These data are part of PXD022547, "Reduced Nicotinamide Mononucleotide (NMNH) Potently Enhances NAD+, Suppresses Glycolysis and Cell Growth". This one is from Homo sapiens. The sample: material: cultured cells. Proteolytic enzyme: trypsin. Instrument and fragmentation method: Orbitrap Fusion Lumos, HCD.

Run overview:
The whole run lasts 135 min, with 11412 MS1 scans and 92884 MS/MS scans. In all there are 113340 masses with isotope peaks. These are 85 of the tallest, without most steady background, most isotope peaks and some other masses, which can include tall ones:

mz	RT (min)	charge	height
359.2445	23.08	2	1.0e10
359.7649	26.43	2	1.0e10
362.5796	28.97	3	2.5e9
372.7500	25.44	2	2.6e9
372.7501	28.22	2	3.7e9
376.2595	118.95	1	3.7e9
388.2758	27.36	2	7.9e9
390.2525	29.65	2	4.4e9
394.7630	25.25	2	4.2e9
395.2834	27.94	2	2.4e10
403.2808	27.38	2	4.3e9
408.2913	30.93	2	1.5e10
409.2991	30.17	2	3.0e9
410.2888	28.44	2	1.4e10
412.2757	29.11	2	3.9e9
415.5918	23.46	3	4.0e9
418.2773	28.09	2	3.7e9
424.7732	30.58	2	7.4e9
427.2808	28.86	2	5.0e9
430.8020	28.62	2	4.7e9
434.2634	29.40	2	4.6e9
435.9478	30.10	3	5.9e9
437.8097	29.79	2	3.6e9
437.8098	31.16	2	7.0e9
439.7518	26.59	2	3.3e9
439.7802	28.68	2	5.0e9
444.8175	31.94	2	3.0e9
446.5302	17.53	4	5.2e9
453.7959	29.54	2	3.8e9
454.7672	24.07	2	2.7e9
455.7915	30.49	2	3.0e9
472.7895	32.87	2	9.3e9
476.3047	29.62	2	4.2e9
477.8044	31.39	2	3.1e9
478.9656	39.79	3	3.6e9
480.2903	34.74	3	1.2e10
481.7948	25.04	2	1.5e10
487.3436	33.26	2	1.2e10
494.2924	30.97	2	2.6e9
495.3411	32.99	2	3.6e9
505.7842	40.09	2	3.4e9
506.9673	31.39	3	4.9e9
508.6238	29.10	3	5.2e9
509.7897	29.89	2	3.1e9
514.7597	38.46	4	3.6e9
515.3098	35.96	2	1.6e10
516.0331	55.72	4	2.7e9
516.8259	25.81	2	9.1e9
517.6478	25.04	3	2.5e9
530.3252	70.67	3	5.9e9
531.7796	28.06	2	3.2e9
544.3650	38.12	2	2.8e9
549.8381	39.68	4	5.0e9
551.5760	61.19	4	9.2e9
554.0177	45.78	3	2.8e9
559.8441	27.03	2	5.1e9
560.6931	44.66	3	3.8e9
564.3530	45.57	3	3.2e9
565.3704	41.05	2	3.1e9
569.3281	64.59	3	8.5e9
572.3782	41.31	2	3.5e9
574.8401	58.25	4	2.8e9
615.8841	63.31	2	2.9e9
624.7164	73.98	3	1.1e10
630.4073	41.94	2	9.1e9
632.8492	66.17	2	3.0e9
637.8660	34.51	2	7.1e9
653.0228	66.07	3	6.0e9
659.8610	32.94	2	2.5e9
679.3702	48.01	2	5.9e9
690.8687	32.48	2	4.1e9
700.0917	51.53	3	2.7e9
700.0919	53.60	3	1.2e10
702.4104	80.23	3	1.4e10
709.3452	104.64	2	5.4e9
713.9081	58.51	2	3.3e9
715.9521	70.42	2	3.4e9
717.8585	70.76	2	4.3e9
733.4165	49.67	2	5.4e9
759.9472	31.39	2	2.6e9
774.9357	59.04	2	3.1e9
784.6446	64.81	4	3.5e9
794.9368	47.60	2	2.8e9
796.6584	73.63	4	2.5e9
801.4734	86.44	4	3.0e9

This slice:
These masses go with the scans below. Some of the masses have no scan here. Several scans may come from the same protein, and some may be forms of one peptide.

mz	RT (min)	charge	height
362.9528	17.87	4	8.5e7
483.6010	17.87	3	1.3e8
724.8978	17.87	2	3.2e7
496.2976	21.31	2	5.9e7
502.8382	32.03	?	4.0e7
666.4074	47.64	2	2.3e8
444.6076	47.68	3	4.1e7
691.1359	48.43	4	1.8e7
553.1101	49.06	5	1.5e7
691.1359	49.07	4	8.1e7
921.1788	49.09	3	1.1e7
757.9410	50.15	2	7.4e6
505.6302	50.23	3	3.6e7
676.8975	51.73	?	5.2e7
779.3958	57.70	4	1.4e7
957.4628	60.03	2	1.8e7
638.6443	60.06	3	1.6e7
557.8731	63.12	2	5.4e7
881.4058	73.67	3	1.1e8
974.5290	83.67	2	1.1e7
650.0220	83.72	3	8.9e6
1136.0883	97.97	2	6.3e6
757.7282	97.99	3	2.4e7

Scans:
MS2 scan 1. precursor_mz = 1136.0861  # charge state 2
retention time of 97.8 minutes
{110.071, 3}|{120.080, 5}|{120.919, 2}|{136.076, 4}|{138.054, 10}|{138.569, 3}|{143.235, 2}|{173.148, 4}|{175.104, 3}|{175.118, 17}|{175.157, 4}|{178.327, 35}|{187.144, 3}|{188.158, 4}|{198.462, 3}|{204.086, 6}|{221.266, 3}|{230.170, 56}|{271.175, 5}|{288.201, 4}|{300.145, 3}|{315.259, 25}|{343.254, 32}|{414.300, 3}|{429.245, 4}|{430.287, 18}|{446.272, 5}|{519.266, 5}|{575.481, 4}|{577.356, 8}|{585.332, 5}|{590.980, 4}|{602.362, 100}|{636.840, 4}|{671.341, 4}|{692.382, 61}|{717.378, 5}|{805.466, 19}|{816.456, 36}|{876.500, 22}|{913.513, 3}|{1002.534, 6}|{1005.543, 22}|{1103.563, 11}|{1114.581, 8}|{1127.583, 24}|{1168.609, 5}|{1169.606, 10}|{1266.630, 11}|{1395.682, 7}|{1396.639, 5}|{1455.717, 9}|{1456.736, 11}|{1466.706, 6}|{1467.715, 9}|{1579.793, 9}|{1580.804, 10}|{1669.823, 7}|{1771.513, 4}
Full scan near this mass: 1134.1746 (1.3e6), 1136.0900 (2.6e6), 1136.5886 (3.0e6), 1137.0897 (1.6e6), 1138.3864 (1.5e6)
Matched peaks:
y1 +R	175.118
y2 +L	288.201
y4 +GT	446.272
y6 +GV	602.362
y8 +VD	816.456
y11 +TAD	1103.563
y12 +Y	1266.630
y13 +E	1395.682
y14 +A	1466.706
y15 +L	1579.793
b1 +[TMT6plex]-I	343.254
b2 +S	430.287
b3 +F	577.356
b4 +D	692.382
b5 +L	805.466
b6 +A	876.500
b7 +E	1005.543
b8 +Y	1168.609
b11 +TAD	1455.717
b13 +VD	1669.823
y2-17	271.175
y4-17	429.245
y6-17	585.332
a1	315.259
parent-17(2+)	1127.583
Imm-F	120.080
Imm-Y	136.076
tag ion	230.170
y14 iso1	1467.715
y15 iso1	1580.804
Peptide candidates:
1. [TMT6plex]-ISFDLAEYTADVDGVGTLR (prob. 0.99)

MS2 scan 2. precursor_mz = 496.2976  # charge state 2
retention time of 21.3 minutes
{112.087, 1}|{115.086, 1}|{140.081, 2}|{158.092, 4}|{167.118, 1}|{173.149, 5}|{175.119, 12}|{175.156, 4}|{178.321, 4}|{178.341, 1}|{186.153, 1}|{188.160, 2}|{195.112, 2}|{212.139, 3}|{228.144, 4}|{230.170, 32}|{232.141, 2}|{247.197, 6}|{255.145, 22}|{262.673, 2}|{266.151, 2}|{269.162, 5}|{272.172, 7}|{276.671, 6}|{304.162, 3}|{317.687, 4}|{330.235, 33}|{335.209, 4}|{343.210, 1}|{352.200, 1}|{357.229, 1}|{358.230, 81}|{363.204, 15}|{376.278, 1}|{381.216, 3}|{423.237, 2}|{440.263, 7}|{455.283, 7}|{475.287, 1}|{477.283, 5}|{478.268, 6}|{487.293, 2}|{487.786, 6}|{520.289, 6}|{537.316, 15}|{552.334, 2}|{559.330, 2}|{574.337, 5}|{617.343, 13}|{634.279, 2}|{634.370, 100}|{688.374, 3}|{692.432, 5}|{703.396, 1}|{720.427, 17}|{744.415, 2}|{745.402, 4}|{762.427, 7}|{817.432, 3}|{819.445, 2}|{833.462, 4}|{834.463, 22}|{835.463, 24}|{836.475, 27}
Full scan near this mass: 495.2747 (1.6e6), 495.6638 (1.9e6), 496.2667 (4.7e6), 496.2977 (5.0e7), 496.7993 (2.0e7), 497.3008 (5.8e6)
Matched peaks:
y1 +R	175.119
y2 +P	272.172
y3 +A	343.210
y4 +P	440.263
y5 +P	537.316
y5(2+)	269.162
y6 +P	634.370
y6(2+)	317.687
b1 +[TMT6plex]-Q	358.230
b2 +P	455.283
b3 +P	552.334
b5 +PA	720.427
y1-17	158.092
y2-17	255.145
y4-17	423.237
y5-17	520.289
y6-17	617.343
b5-17	703.396
a1	330.235
a5	692.432
parent-18(2+)	487.293
parent-17(2+)	487.786
internal PP-28	167.118
internal PP	195.112
internal PPA	266.151
internal PPPA	363.204
Imm-R-17	112.087
tag ion	230.170
Peptide candidates:
1. [TMT6plex]-QPPPAPR (prob. 0.99)

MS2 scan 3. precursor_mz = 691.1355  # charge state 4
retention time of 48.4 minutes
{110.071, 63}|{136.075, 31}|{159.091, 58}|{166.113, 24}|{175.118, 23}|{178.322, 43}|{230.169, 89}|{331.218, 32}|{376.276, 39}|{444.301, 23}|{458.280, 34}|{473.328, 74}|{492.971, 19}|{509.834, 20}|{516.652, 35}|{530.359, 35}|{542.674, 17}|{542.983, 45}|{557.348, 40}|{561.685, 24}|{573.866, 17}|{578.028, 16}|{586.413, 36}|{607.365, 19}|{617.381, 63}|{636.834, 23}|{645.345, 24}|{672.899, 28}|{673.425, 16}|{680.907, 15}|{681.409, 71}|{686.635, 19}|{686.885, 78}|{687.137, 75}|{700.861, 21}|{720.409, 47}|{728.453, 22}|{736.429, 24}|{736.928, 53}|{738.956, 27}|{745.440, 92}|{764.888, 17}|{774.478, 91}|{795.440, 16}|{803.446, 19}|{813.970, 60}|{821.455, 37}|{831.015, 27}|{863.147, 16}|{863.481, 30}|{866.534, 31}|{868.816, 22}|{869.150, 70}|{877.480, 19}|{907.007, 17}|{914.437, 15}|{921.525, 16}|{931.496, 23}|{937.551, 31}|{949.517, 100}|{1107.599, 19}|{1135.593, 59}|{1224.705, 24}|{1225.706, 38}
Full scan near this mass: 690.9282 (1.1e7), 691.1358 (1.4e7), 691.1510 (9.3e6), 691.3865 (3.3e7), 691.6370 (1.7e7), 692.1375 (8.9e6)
Matched peaks:
y1 +K[TMT6plex]	376.276
y2 +P	473.328
y5(2+) +STK[TMT6plex]	509.834
y6(2+) +Q	573.866
y7(2+) +S	617.381
y8(2+) +Q	681.409
y9(2+) +Q	745.440
y10(2+) +H	813.970
y10(3+)	542.983
y11(2+) +W	907.007
b2 +[TMT6plex]-LD	458.280
b3 +V	557.348
b4 +Y	720.409
b5 +T	821.455
b6 +Q	949.517
b7 +W	1135.593
b8(2+) +H	636.834
b9(2+) +Q	700.861
b10(2+) +Q	764.888
y8-17(2+)	672.899
y9-18(2+)	736.429
y9-17(2+)	736.928
b5-18	803.446
a6	921.525
a7	1107.599
parent-18(4+)	686.635
parent-17(4+)	686.885
Imm-H	110.071
Imm-Y	136.075
Imm-W	159.091
tag ion	230.169
parent-17(4+) iso1	687.137
Peptide candidates:
1. [TMT6plex]-LDVYTQWHQQSQSTK[TMT6plex]PK[TMT6plex] (prob. 0.99)

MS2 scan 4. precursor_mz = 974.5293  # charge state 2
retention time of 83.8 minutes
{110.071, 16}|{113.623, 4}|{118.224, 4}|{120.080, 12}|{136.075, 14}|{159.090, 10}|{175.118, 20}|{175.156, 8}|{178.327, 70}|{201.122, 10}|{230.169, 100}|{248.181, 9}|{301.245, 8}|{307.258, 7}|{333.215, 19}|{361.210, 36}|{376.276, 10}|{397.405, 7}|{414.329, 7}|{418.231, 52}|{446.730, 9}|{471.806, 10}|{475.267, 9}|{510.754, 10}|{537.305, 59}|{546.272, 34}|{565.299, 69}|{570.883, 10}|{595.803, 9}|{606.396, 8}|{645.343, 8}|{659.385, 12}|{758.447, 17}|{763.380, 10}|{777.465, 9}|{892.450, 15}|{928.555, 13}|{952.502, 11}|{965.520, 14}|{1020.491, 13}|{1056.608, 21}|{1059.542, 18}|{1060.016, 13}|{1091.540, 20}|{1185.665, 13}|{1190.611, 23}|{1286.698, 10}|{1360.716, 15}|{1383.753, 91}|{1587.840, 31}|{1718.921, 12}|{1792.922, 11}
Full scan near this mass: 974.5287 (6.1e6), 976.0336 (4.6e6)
Matched peaks:
y1 +R	175.118
y5	475.267
y7 +AL	659.385
y8 +V	758.447
y10 +AV	928.555
y11 +Q	1056.608
y12 +E	1185.665
y13 +T	1286.698
y14 +P	1383.753
y16 +GF	1587.840
b1 +[TMT6plex]-M	361.210
b2 +G	418.231
b3 +F	565.299
b6 +PTE	892.450
b7 +Q	1020.491
b8 +A	1091.540
b9 +V	1190.611
b11 +VA	1360.716
a1	333.215
a3	537.305
parent-18(2+)	965.520
Imm-F	120.080
tag ion	230.169
Peptide candidates:
1. [TMT6plex]-MGFPTEQAVVALAATGR (prob. 0.99)

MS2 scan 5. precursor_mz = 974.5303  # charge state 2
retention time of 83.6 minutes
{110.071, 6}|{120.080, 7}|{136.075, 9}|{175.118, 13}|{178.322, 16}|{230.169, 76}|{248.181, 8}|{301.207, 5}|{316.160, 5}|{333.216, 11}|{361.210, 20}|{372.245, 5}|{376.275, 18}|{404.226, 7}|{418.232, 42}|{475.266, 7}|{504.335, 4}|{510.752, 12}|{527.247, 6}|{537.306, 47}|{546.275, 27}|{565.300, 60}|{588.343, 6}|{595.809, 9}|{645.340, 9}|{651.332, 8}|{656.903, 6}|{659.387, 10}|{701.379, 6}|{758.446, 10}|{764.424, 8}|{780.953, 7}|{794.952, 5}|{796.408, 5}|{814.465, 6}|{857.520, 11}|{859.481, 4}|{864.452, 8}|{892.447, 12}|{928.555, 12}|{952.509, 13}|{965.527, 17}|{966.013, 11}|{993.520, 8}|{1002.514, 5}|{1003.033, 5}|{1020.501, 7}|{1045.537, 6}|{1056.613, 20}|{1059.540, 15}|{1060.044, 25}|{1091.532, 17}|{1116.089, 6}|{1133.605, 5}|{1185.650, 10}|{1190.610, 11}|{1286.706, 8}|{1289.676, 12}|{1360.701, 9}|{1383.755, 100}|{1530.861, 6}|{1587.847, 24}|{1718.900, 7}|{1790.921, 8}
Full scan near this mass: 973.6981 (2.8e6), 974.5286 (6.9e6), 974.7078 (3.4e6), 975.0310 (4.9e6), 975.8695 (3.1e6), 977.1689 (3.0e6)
The same precursor as scan 4 and at about the same time. Recurring here: that scan's y7, y8, y10, y11, y12, y13, y14 and y16.
Matched peaks:
y1 +R	175.118
y4 +ATG	404.226
y5 +A	475.266
y6 +L	588.343
y7 +A	659.387
y8 +V	758.446
y9 +V	857.520
y10 +A	928.555
y11 +Q	1056.613
y12 +E	1185.650
y13 +T	1286.706
y14 +P	1383.755
y16 +GF	1587.847
b1 +[TMT6plex]-M	361.210
b2 +G	418.232
b3 +F	565.300
b6 +PTE	892.447
b7 +Q	1020.501
b8 +A	1091.532
b9 +V	1190.610
b10 +V	1289.676
b11 +A	1360.701
y3-17	316.160
a1	333.216
a3	537.306
a6	864.452
parent-18(2+)	965.527
parent-17(2+)	966.013
internal PTEQA	527.247
Imm-F	120.080
tag ion	230.169
Peptide candidates:
1. [TMT6plex]-MGFPTEQAVVALAATGR (prob. 0.99)

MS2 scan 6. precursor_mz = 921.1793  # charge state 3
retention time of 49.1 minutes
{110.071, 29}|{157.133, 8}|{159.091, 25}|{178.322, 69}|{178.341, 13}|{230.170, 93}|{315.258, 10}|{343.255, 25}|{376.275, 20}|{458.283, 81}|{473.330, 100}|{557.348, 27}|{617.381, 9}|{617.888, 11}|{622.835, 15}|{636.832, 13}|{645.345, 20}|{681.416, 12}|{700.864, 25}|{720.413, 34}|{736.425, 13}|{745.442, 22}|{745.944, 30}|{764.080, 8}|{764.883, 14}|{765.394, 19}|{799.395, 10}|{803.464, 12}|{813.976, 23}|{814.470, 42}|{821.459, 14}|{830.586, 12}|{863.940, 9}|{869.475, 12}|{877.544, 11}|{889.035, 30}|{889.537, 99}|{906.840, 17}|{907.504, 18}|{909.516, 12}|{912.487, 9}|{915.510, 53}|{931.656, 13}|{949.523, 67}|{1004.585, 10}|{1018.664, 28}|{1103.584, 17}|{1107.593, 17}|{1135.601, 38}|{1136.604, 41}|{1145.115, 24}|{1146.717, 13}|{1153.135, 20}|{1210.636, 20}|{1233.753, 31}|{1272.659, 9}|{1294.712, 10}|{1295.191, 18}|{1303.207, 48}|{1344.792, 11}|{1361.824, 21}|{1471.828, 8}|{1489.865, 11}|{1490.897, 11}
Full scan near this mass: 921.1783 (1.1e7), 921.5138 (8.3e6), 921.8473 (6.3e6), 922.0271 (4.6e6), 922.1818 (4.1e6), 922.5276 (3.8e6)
The same neutral mass as scan 3, in a different charge state. Recurring here: that scan's b9(2+), b10(2+), y1, y2, y7(2+), y8(2+), y9(2+) and y10(2+).
Matched peaks:
y1 +K[TMT6plex]	376.275
y2 +P	473.330
y3 +K[TMT6plex]	830.586
y5 +ST	1018.664
y6 +Q	1146.717
y7 +S	1233.753
y7(2+)	617.381
y8 +Q	1361.824
y8(2+)	681.416
y9 +Q	1489.865
y9(2+)	745.442
y10(2+) +H	813.976
b1 +[TMT6plex]-L	343.255
b2 +D	458.283
b3 +V	557.348
b4 +Y	720.413
b5 +T	821.459
b6 +Q	949.523
b7 +W	1135.601
b8 +H	1272.659
b8(2+)	636.832
b9(2+) +Q	700.864
b10(2+) +Q	764.883
b15(2+)	1145.115
y8-17	1344.792
y9-18(2+)	736.425
b5-18	803.464
b11-18(2+)	799.395
b12-17(2+)	863.940
b15-17(2+)	1136.604
a1	315.258
parent-17(3+)	915.510
Imm-H	110.071
Imm-W	159.091
tag ion	230.170
y7(2+) iso1	617.888
y9(2+) iso1	745.944
Peptide candidates:
1. [TMT6plex]-LDVYTQWHQQSQSTK[TMT6plex]PK[TMT6plex] (prob. 0.99)

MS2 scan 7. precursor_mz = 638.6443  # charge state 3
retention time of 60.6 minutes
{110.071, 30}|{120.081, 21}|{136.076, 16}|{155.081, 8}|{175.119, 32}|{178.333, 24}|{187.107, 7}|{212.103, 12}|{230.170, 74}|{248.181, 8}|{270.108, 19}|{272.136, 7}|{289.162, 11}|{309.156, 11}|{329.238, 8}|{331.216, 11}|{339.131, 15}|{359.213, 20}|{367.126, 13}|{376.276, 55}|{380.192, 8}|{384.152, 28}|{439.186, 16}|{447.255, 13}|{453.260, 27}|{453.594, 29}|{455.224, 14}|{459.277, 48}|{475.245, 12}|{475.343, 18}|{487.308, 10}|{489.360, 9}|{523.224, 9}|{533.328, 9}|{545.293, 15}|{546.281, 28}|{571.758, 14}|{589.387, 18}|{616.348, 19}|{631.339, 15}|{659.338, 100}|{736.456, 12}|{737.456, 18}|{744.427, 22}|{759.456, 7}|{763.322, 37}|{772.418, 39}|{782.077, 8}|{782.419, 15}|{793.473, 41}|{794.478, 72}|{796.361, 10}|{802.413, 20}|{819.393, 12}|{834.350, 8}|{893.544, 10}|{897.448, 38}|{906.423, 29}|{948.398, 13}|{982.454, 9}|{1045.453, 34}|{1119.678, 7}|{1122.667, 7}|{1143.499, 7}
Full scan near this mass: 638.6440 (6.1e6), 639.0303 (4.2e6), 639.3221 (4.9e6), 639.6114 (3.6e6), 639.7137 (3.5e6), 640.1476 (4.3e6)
Matched peaks:
y1 +R	175.119
y6	763.322
y7 +A	834.350
y8 +N	948.398
y9 +P	1045.453
y9(2+)	523.224
y10(2+) +P	571.758
b1 +[TMT6plex]-E	359.213
b2 +W	545.293
b3 +N	659.338
b4 +L	772.418
a1	331.216
a3	631.339
a4	744.427
internal PPN	309.156
internal PPNA	380.192
tag ion	230.170
Peptide candidates:
1. [TMT6plex]-EWNLPPNAPAC[Carbamidomethyl]MER (prob. 0.99)
Probably mixed in: [TMT6plex]-TQPPEDISC[Carbamidomethyl]IAWNR (3+, m/z 639.32): y2 289.162, b2 459.277, y4 546.281, b5 782.419, y6 819.393, b6 897.448, y7 906.423

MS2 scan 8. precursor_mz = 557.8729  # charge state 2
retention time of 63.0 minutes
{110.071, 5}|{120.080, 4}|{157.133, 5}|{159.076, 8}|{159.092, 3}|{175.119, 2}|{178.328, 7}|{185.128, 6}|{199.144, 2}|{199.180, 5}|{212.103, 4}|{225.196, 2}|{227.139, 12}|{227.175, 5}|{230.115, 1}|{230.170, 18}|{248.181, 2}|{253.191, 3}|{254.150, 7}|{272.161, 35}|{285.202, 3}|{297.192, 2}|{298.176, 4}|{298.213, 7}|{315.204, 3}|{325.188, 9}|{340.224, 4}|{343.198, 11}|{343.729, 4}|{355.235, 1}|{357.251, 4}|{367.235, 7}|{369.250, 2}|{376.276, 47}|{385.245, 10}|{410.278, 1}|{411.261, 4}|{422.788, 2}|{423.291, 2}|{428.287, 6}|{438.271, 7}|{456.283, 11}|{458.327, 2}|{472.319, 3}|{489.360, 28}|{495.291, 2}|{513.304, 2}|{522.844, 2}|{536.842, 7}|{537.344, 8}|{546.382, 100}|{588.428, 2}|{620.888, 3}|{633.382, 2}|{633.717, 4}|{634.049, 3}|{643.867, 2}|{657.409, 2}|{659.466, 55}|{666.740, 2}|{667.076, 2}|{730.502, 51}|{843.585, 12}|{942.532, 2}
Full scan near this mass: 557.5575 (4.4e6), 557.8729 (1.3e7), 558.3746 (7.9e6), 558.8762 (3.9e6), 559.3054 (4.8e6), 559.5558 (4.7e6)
Matched peaks:
y1 +K[TMT6plex]	376.276
y2 +L	489.360
y3 +G	546.382
y4 +L	659.466
y5 +A	730.502
y6 +L	843.585
b2 +SA	159.076
b3 +L	272.161
b4 +L	385.245
b5 +A	456.283
b3-18	254.150
b4-18	367.235
b5-18	438.271
a4	357.251
a5	428.287
internal AL-28	157.133
internal AL	185.128
internal LL-28	199.180
internal LL	227.175
internal ALL	298.213
internal LALG	355.235
internal ALLA	369.250
tag ion	230.170
Peptide candidates:
1. SALLALGLK[TMT6plex] (prob. 0.99)

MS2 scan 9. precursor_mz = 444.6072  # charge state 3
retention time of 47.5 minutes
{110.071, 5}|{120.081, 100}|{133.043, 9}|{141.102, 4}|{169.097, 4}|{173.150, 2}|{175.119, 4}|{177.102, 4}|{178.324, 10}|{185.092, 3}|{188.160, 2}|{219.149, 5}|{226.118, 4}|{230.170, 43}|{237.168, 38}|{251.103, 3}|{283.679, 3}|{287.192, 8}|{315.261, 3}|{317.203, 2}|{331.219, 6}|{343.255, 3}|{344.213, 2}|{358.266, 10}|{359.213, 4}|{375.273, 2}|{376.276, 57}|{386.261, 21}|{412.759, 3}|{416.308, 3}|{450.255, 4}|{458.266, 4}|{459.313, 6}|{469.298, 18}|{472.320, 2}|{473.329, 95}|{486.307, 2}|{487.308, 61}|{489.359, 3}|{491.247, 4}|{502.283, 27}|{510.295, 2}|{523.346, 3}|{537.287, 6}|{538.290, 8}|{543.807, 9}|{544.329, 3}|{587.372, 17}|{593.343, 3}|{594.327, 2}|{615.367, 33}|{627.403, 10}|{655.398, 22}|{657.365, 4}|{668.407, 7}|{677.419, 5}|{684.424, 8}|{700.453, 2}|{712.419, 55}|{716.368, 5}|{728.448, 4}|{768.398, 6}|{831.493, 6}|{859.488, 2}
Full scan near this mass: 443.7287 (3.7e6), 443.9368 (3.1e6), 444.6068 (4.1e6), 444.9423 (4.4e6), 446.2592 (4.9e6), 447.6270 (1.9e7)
Matched peaks:
y1 +K[TMT6plex]	376.276
y2 +P	473.329
y2(2+)	237.168
y4 +GF	677.419
b1 +[TMT6plex]-G	287.192
b2 +V	386.261
b3 +T	487.308
b5 +PA	655.398
b6 +G	712.419
b7 +F	859.488
b3-18	469.298
a2	358.266
a3	459.313
a5	627.403
a6	684.424
a7	831.493
internal PA-28	141.102
internal PA	169.097
internal PAG	226.118
Imm-F	120.081
tag ion	230.170
Peptide candidates:
1. [TMT6plex]-GVTPAGFPK[TMT6plex] (prob. 0.99)

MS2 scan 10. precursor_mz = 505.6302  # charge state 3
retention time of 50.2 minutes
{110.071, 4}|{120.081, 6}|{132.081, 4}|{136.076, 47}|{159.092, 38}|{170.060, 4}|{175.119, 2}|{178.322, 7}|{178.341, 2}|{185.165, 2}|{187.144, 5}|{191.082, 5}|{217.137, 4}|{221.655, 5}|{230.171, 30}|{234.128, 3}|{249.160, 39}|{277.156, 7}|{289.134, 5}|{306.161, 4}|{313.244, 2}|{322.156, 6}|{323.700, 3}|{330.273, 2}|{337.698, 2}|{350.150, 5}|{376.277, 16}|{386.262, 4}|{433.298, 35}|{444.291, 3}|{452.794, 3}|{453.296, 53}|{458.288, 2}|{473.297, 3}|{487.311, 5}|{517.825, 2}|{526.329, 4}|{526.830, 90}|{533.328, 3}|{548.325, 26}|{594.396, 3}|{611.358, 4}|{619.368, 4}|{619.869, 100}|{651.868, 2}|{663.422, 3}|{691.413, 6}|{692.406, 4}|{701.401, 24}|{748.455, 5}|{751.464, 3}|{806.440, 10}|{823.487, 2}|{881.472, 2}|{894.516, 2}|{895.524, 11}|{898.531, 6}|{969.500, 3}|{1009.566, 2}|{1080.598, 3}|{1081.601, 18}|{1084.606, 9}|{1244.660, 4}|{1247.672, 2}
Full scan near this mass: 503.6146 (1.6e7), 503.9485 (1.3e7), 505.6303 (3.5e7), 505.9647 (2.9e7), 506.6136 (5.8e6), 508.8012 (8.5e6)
Matched peaks:
y1 +K[TMT6plex]	376.277
y2 +G	433.298
y3 +D	548.325
y4(2+) +K[TMT6plex]	453.296
y5(2+) +F	526.830
y6(2+) +W	619.869
y7(2+) +Y	701.401
b2 +IY	277.156
y4-18(2+)	444.291
y5-18(2+)	517.825
y6-17(2+)	611.358
a2	249.160
internal YW-28	322.156
internal YW	350.150
internal K[TMT6plex]D	473.297
internal WFK[TMT6plex]	691.413
internal WFK[TMT6plex]D	806.440
Imm-F	120.081
Imm-Y	136.076
Imm-W	159.092
tag ion	230.171
Peptide candidates:
1. IYWFK[TMT6plex]DGK[TMT6plex] (prob. 0.99)

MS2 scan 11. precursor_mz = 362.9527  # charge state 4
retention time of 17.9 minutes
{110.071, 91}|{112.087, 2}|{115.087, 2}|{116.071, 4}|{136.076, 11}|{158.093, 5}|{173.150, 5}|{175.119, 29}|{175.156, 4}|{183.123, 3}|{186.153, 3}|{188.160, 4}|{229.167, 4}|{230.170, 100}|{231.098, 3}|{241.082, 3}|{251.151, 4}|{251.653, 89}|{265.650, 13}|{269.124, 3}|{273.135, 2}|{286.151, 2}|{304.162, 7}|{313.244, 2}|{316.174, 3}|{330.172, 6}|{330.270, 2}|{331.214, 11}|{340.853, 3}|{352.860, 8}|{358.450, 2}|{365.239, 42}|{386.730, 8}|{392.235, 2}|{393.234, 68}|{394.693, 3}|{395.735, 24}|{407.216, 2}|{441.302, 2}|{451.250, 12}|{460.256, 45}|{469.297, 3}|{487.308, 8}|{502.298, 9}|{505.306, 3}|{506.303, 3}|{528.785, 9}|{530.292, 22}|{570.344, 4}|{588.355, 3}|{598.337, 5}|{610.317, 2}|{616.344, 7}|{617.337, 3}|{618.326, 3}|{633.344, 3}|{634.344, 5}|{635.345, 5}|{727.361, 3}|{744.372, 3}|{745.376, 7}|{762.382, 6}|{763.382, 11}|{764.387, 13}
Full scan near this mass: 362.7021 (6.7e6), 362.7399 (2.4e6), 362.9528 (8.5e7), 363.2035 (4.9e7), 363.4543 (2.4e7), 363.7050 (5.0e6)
Matched peaks:
y1 +R	175.119
y2 +E	304.162
y3(2+) +K[TMT6plex]	331.214
y4(2+) +E	395.735
y5(2+) +E	460.256
y6(2+) +H	528.785
y6(3+)	352.860
b1 +[TMT6plex]-Y	393.234
b2 +H	530.292
b2(2+)	265.650
b3(2+) +E	330.172
b4(2+) +E	394.693
y1-17	158.093
y2-18	286.151
y4-18(2+)	386.730
y5-18(2+)	451.250
a1	365.239
a2	502.298
parent-18(4+)	358.450
internal EK[TMT6plex]-18	469.297
internal EK[TMT6plex]	487.308
Imm-H	110.071
Imm-R-17	112.087
Imm-Y	136.076
tag ion	230.170
Peptide candidates:
1. [TMT6plex]-YHEEK[TMT6plex]ER (prob. 0.99)

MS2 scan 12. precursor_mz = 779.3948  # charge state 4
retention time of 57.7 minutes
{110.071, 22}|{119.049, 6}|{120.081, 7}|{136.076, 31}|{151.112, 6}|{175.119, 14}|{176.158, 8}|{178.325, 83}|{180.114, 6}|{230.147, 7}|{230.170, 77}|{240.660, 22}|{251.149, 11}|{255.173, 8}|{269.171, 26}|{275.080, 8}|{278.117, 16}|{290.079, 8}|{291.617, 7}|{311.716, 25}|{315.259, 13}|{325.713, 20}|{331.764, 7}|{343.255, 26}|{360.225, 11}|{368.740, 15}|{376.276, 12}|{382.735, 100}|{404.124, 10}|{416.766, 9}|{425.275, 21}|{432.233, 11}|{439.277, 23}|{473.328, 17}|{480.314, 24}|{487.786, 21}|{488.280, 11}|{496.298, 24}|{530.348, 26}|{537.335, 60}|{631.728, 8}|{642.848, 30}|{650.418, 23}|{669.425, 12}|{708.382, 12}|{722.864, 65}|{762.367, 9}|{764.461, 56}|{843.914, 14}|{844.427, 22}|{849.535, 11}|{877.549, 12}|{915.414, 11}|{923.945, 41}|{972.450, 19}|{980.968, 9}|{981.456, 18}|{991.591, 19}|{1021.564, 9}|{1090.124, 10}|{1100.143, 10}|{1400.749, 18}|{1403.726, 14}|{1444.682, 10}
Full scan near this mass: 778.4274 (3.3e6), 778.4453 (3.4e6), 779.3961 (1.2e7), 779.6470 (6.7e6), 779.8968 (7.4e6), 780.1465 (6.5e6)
Matched peaks:
y1 +K[TMT6plex]	376.276
y2 +P	473.328
y3 +G	530.348
y9(2+)	642.848
y10(2+) +C[Carbamidomethyl]	722.864
y13(2+) +C[Carbamidomethyl]EI	923.945
y14(2+) +N	980.968
b1 +[TMT6plex]-L	343.255
b2 +H	480.314
b2(2+)	240.660
b3 +G	537.335
b3(2+)	269.171
b4 +L	650.418
b4(2+)	325.713
b5 +N	764.461
b5(2+)	382.735
b6 +I	877.549
b6(2+)	439.277
b7 +N	991.591
b7(2+)	496.298
y4-17	669.425
y14-17(2+)	972.450
b7-17(2+)	487.786
a1	315.259
internal NC[Carbamidomethyl]	275.080
internal C[Carbamidomethyl]E	290.079
internal NC[Carbamidomethyl]E	404.124
Imm-H	110.071
Imm-Y	136.076
tag ion	230.170
Peptide candidates:
1. [TMT6plex]-LHGLNINYNC[Carbamidomethyl]EIC[Carbamidomethyl]GNYTYRGPK[TMT6plex] (prob. 0.99)

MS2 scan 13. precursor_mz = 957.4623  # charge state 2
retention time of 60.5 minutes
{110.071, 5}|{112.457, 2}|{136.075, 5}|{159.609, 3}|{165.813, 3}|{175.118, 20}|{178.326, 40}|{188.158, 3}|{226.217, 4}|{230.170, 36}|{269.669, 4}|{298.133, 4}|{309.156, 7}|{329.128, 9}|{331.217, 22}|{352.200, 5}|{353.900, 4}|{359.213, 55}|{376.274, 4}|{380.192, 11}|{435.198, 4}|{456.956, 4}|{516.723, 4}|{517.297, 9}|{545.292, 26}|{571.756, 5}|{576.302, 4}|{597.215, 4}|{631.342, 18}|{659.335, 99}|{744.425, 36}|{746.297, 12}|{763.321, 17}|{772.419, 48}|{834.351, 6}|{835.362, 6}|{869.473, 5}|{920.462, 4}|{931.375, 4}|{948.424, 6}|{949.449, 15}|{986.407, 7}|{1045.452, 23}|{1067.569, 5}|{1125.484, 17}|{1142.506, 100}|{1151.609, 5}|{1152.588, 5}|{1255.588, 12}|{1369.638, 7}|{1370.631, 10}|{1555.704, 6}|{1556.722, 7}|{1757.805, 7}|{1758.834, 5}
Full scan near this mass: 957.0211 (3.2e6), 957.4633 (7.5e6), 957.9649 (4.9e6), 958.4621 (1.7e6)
Same neutral mass as scan 7, in a different charge state and at about the same time. Shared peaks include scan 7's b2, b3, b4, y1, y6, y7, y9 and y10(2+).
Matched peaks:
y1 +R	175.118
y3 +ME	435.198
y6 +PAC[Carbamidomethyl]	763.321
y7 +A	834.351
y9 +PN	1045.452
y10 +P	1142.506
y10(2+)	571.756
y11 +L	1255.588
y12 +N	1369.638
y13 +W	1555.704
b1 +[TMT6plex]-E	359.213
b2 +W	545.292
b3 +N	659.335
b4 +L	772.419
b5 +P	869.473
b8 +PNA	1151.609
y6-17	746.297
y8-17	931.375
y10-17	1125.484
a1	331.217
a2	517.297
a3	631.342
a4	744.425
internal PPN	309.156
internal PAC[Carbamidomethyl]	329.128
internal PPNA	380.192
tag ion	230.170
y7 iso1	835.362
y12 iso1	1370.631
Peptide candidates:
1. [TMT6plex]-EWNLPPNAPAC[Carbamidomethyl]MER (prob. 0.99)

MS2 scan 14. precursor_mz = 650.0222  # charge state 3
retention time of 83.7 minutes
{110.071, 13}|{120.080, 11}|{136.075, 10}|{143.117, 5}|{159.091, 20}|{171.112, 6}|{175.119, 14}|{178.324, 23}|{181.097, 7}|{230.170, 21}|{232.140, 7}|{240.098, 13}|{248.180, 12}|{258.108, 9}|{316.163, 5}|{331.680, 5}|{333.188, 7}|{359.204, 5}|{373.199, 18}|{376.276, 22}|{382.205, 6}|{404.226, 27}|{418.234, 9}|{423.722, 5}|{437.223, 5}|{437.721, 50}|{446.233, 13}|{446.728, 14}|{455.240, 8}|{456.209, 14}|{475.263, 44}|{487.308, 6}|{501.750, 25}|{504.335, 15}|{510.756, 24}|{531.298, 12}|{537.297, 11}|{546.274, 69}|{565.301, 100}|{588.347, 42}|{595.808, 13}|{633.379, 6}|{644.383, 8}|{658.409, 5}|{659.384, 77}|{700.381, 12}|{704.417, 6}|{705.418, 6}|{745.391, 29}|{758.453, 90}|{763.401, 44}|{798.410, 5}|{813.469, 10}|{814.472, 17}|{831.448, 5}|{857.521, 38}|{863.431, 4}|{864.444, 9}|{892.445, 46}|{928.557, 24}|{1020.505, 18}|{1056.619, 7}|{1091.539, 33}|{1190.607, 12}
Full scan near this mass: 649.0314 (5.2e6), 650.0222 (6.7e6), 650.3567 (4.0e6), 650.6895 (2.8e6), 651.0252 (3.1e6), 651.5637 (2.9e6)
Same neutral mass as scan 4, at another charge and at about the same time. Recurring here: scan 4's b8, b9, y1, y5, y7, y8, y10 and y11.
Matched peaks:
y1 +R	175.119
y2 +G	232.140
y3 +T	333.188
y4 +A	404.226
y5 +A	475.263
y6 +L	588.347
y7 +A	659.384
y8 +V	758.453
y9 +V	857.521
y10 +A	928.557
y11 +Q	1056.619
b2 +[TMT6plex]-MG	418.234
b3 +F	565.301
b5 +PT	763.401
b6 +E	892.445
b7 +Q	1020.505
b8 +A	1091.539
b9 +V	1190.607
y3-17	316.163
b5-18	745.391
a6	864.444
internal AV-28	143.117
internal AV	171.112
internal EQ-18	240.098
internal EQ	258.108
internal PTEQ	456.209
Imm-F	120.080
tag ion	230.170
Peptide candidates:
1. [TMT6plex]-MGFPTEQAVVALAATGR (prob. 0.99)

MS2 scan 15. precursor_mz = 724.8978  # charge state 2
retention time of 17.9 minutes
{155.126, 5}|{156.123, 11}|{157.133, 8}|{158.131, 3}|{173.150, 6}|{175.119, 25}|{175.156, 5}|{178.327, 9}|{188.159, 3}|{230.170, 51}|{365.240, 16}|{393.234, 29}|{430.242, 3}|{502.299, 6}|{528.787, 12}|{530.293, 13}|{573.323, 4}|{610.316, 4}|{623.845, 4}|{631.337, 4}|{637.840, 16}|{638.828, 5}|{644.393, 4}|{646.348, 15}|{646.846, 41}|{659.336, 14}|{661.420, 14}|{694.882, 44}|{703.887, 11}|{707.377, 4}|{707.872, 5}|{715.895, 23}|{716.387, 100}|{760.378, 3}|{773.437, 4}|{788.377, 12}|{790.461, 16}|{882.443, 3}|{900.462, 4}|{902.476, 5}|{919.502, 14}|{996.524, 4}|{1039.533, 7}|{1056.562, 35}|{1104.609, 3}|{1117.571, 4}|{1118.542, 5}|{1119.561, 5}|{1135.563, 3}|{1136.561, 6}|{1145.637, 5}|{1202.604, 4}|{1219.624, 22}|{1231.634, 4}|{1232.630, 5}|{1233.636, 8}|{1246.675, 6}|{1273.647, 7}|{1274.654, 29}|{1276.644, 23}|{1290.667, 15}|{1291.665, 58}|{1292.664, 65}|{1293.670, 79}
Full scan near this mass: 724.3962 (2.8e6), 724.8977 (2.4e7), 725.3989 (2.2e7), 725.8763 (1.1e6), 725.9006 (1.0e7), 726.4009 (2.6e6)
The same neutral mass as scan 11, at another charge and at about the same time. Shared peaks include that scan's b1, b2, y1 and y6(2+).
Matched peaks:
y1 +R	175.119
y3 +K[TMT6plex]E	661.420
y4 +E	790.461
y5 +E	919.502
y6 +H	1056.562
y6(2+)	528.787
b1 +[TMT6plex]-Y	393.234
b2 +H	530.293
b3 +E	659.336
b4 +E	788.377
b5 +K[TMT6plex]	1145.637
b5(2+)	573.323
b6(2+) +E	637.840
y3-17	644.393
y4-17	773.437
y5-17	902.476
y6-17	1039.533
a1	365.240
a2	502.299
a3	631.337
a4	760.378
parent-18(2+)	715.895
parent-17(2+)	716.387
tag ion	230.170
Peptide candidates:
1. [TMT6plex]-YHEEK[TMT6plex]ER (prob. 0.99)

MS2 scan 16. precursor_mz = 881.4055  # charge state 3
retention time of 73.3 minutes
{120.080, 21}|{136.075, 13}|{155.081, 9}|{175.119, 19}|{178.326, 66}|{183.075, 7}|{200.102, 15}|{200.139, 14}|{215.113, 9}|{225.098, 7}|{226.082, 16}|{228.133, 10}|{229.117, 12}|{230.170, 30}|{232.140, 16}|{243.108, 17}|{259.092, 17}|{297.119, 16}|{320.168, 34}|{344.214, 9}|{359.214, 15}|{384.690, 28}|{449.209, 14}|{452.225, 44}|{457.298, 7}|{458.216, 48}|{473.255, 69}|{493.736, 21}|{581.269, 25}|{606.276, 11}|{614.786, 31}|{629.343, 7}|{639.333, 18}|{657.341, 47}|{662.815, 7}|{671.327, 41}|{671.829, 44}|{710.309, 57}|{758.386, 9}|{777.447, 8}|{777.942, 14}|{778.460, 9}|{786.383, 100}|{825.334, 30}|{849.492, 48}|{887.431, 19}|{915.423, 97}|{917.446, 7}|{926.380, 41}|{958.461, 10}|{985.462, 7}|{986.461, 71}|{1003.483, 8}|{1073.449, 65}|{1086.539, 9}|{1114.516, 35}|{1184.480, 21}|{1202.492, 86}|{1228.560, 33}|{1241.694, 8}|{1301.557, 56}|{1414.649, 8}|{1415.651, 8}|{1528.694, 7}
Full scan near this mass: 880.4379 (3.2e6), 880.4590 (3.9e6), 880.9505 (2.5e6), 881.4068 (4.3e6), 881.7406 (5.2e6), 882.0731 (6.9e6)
Matched peaks:
y1 +R	175.119
y2 +G	232.140
y4 +GY	452.225
y5 +E	581.269
y6 +E	710.309
y7 +D	825.334
y8 +T	926.380
y9 +F	1073.449
y10 +E	1202.492
y11 +V	1301.557
y12 +L	1414.649
y13 +N	1528.694
b1 +[TMT6plex]-E	359.214
b2 +N	473.255
b4 +PS	657.341
b5 +E	786.383
b6 +E	915.423
b7 +A	986.461
b8 +Q	1114.516
b9 +N	1228.560
y2-17	215.113
y10-18	1184.480
b4-18	639.333
a4	629.343
a5	758.386
a6	887.431
a7	958.461
internal AQ	200.102
internal NL-28	200.139
internal NL	228.133
internal VE	229.117
internal QN	243.108
internal EE	259.092
Imm-F	120.080
Imm-Y	136.075
tag ion	230.170
y12 iso1	1415.651
Peptide candidates:
1. [TMT6plex]-ENPSEEAQNLVEFTDEEGYGR (prob. 0.99)

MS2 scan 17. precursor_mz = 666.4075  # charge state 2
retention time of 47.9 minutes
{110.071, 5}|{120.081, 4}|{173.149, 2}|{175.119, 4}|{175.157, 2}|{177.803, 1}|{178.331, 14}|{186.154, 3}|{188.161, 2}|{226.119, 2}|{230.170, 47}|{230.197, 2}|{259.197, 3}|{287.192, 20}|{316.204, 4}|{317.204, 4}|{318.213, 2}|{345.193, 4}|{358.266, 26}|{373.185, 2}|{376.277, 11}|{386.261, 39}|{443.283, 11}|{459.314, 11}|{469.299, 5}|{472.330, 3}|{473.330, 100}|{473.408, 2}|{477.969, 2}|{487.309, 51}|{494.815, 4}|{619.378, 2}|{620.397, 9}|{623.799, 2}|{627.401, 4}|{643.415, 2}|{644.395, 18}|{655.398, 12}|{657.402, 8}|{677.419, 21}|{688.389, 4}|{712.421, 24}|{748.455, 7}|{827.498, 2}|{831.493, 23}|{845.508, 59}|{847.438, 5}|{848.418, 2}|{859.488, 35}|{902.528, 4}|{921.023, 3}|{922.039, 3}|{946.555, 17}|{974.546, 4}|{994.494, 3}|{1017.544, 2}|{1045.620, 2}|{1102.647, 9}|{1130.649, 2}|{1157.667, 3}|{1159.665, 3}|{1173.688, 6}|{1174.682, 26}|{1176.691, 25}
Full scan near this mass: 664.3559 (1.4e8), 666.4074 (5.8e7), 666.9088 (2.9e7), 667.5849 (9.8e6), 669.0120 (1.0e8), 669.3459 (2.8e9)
The same neutral mass as scan 9, in a different charge state and at about the same time. The peaks in common include that scan's b2, b3, b5, b6, b7, y1, y2 and y4.
Matched peaks:
y1 +K[TMT6plex]	376.277
y2 +P	473.330
y3 +F	620.397
y4 +G	677.419
y5 +A	748.455
y6 +P	845.508
y7 +T	946.555
y8 +V	1045.620
b1 +[TMT6plex]-G	287.192
b2 +V	386.261
b3 +T	487.309
b5 +PA	655.398
b6 +G	712.421
b7 +F	859.488
b3-18	469.299
a1	259.197
a2	358.266
a3	459.314
a5	627.401
a7	831.493
parent-18(2+)	657.402
internal PAG	226.119
internal PAGF	373.185
Imm-F	120.081
tag ion	230.170
Peptide candidates:
1. [TMT6plex]-GVTPAGFPK[TMT6plex] (prob. 0.99)

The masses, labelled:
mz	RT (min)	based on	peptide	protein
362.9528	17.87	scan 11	[TMT6plex]-YHEEK[TMT6plex]ER	SF3A3
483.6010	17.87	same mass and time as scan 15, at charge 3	[TMT6plex]-YHEEK[TMT6plex]ER	SF3A3
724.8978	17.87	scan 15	[TMT6plex]-YHEEK[TMT6plex]ER	SF3A3
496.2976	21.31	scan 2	[TMT6plex]-QPPPAPR	PALLD (or a close relative)
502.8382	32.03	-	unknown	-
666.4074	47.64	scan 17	[TMT6plex]-GVTPAGFPK[TMT6plex]	PALLD
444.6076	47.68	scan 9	[TMT6plex]-GVTPAGFPK[TMT6plex]	PALLD
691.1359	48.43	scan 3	[TMT6plex]-LDVYTQWHQQSQSTK[TMT6plex]PK[TMT6plex]	PALLD
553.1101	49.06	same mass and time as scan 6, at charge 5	[TMT6plex]-LDVYTQWHQQSQSTK[TMT6plex]PK[TMT6plex]	PALLD
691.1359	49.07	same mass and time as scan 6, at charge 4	[TMT6plex]-LDVYTQWHQQSQSTK[TMT6plex]PK[TMT6plex]	PALLD
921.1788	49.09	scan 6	[TMT6plex]-LDVYTQWHQQSQSTK[TMT6plex]PK[TMT6plex]	PALLD
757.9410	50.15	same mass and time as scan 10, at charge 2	IYWFK[TMT6plex]DGK[TMT6plex]	PALLD
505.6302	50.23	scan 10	IYWFK[TMT6plex]DGK[TMT6plex]	PALLD
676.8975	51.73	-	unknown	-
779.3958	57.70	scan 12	[TMT6plex]-LHGLNINYNC[Carbamidomethyl]EIC[Carbamidomethyl]GNYTYRGPK[TMT6plex]	SF3A3
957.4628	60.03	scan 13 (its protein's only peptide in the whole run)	[TMT6plex]-EWNLPPNAPAC[Carbamidomethyl]MER	WDR77 (rests on one peptide)
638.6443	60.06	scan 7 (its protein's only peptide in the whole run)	[TMT6plex]-EWNLPPNAPAC[Carbamidomethyl]MER	WDR77 (rests on one peptide)
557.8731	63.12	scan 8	SALLALGLK[TMT6plex]	SF3A3
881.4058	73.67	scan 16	[TMT6plex]-ENPSEEAQNLVEFTDEEGYGR	SF3A3
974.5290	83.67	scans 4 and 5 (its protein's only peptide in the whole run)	[TMT6plex]-MGFPTEQAVVALAATGR	RHBDD3 (rests on one peptide)
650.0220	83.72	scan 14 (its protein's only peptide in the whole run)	[TMT6plex]-MGFPTEQAVVALAATGR	RHBDD3 (rests on one peptide)
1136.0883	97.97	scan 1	[TMT6plex]-ISFDLAEYTADVDGVGTLR	GMDS
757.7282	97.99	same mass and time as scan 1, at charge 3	[TMT6plex]-ISFDLAEYTADVDGVGTLR	GMDS

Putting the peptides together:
- Scans 2, 3, 6, 9, 10 and 17: 4 peptides of Palladin (PALLD, Q8WX93). These scans cover residues 677-683, 875-883, 1032-1039 and 1323-1339 of its 1383 residues. 1 of the peptides could also come from a close relative.
- Scans 8, 11, 12, 15 and 16: 4 peptides of Splicing factor 3A subunit 3 (SF3A3, Q12874). These scans cover residues 11-17, 118-138, 265-273 and 399-420 of its 501 residues.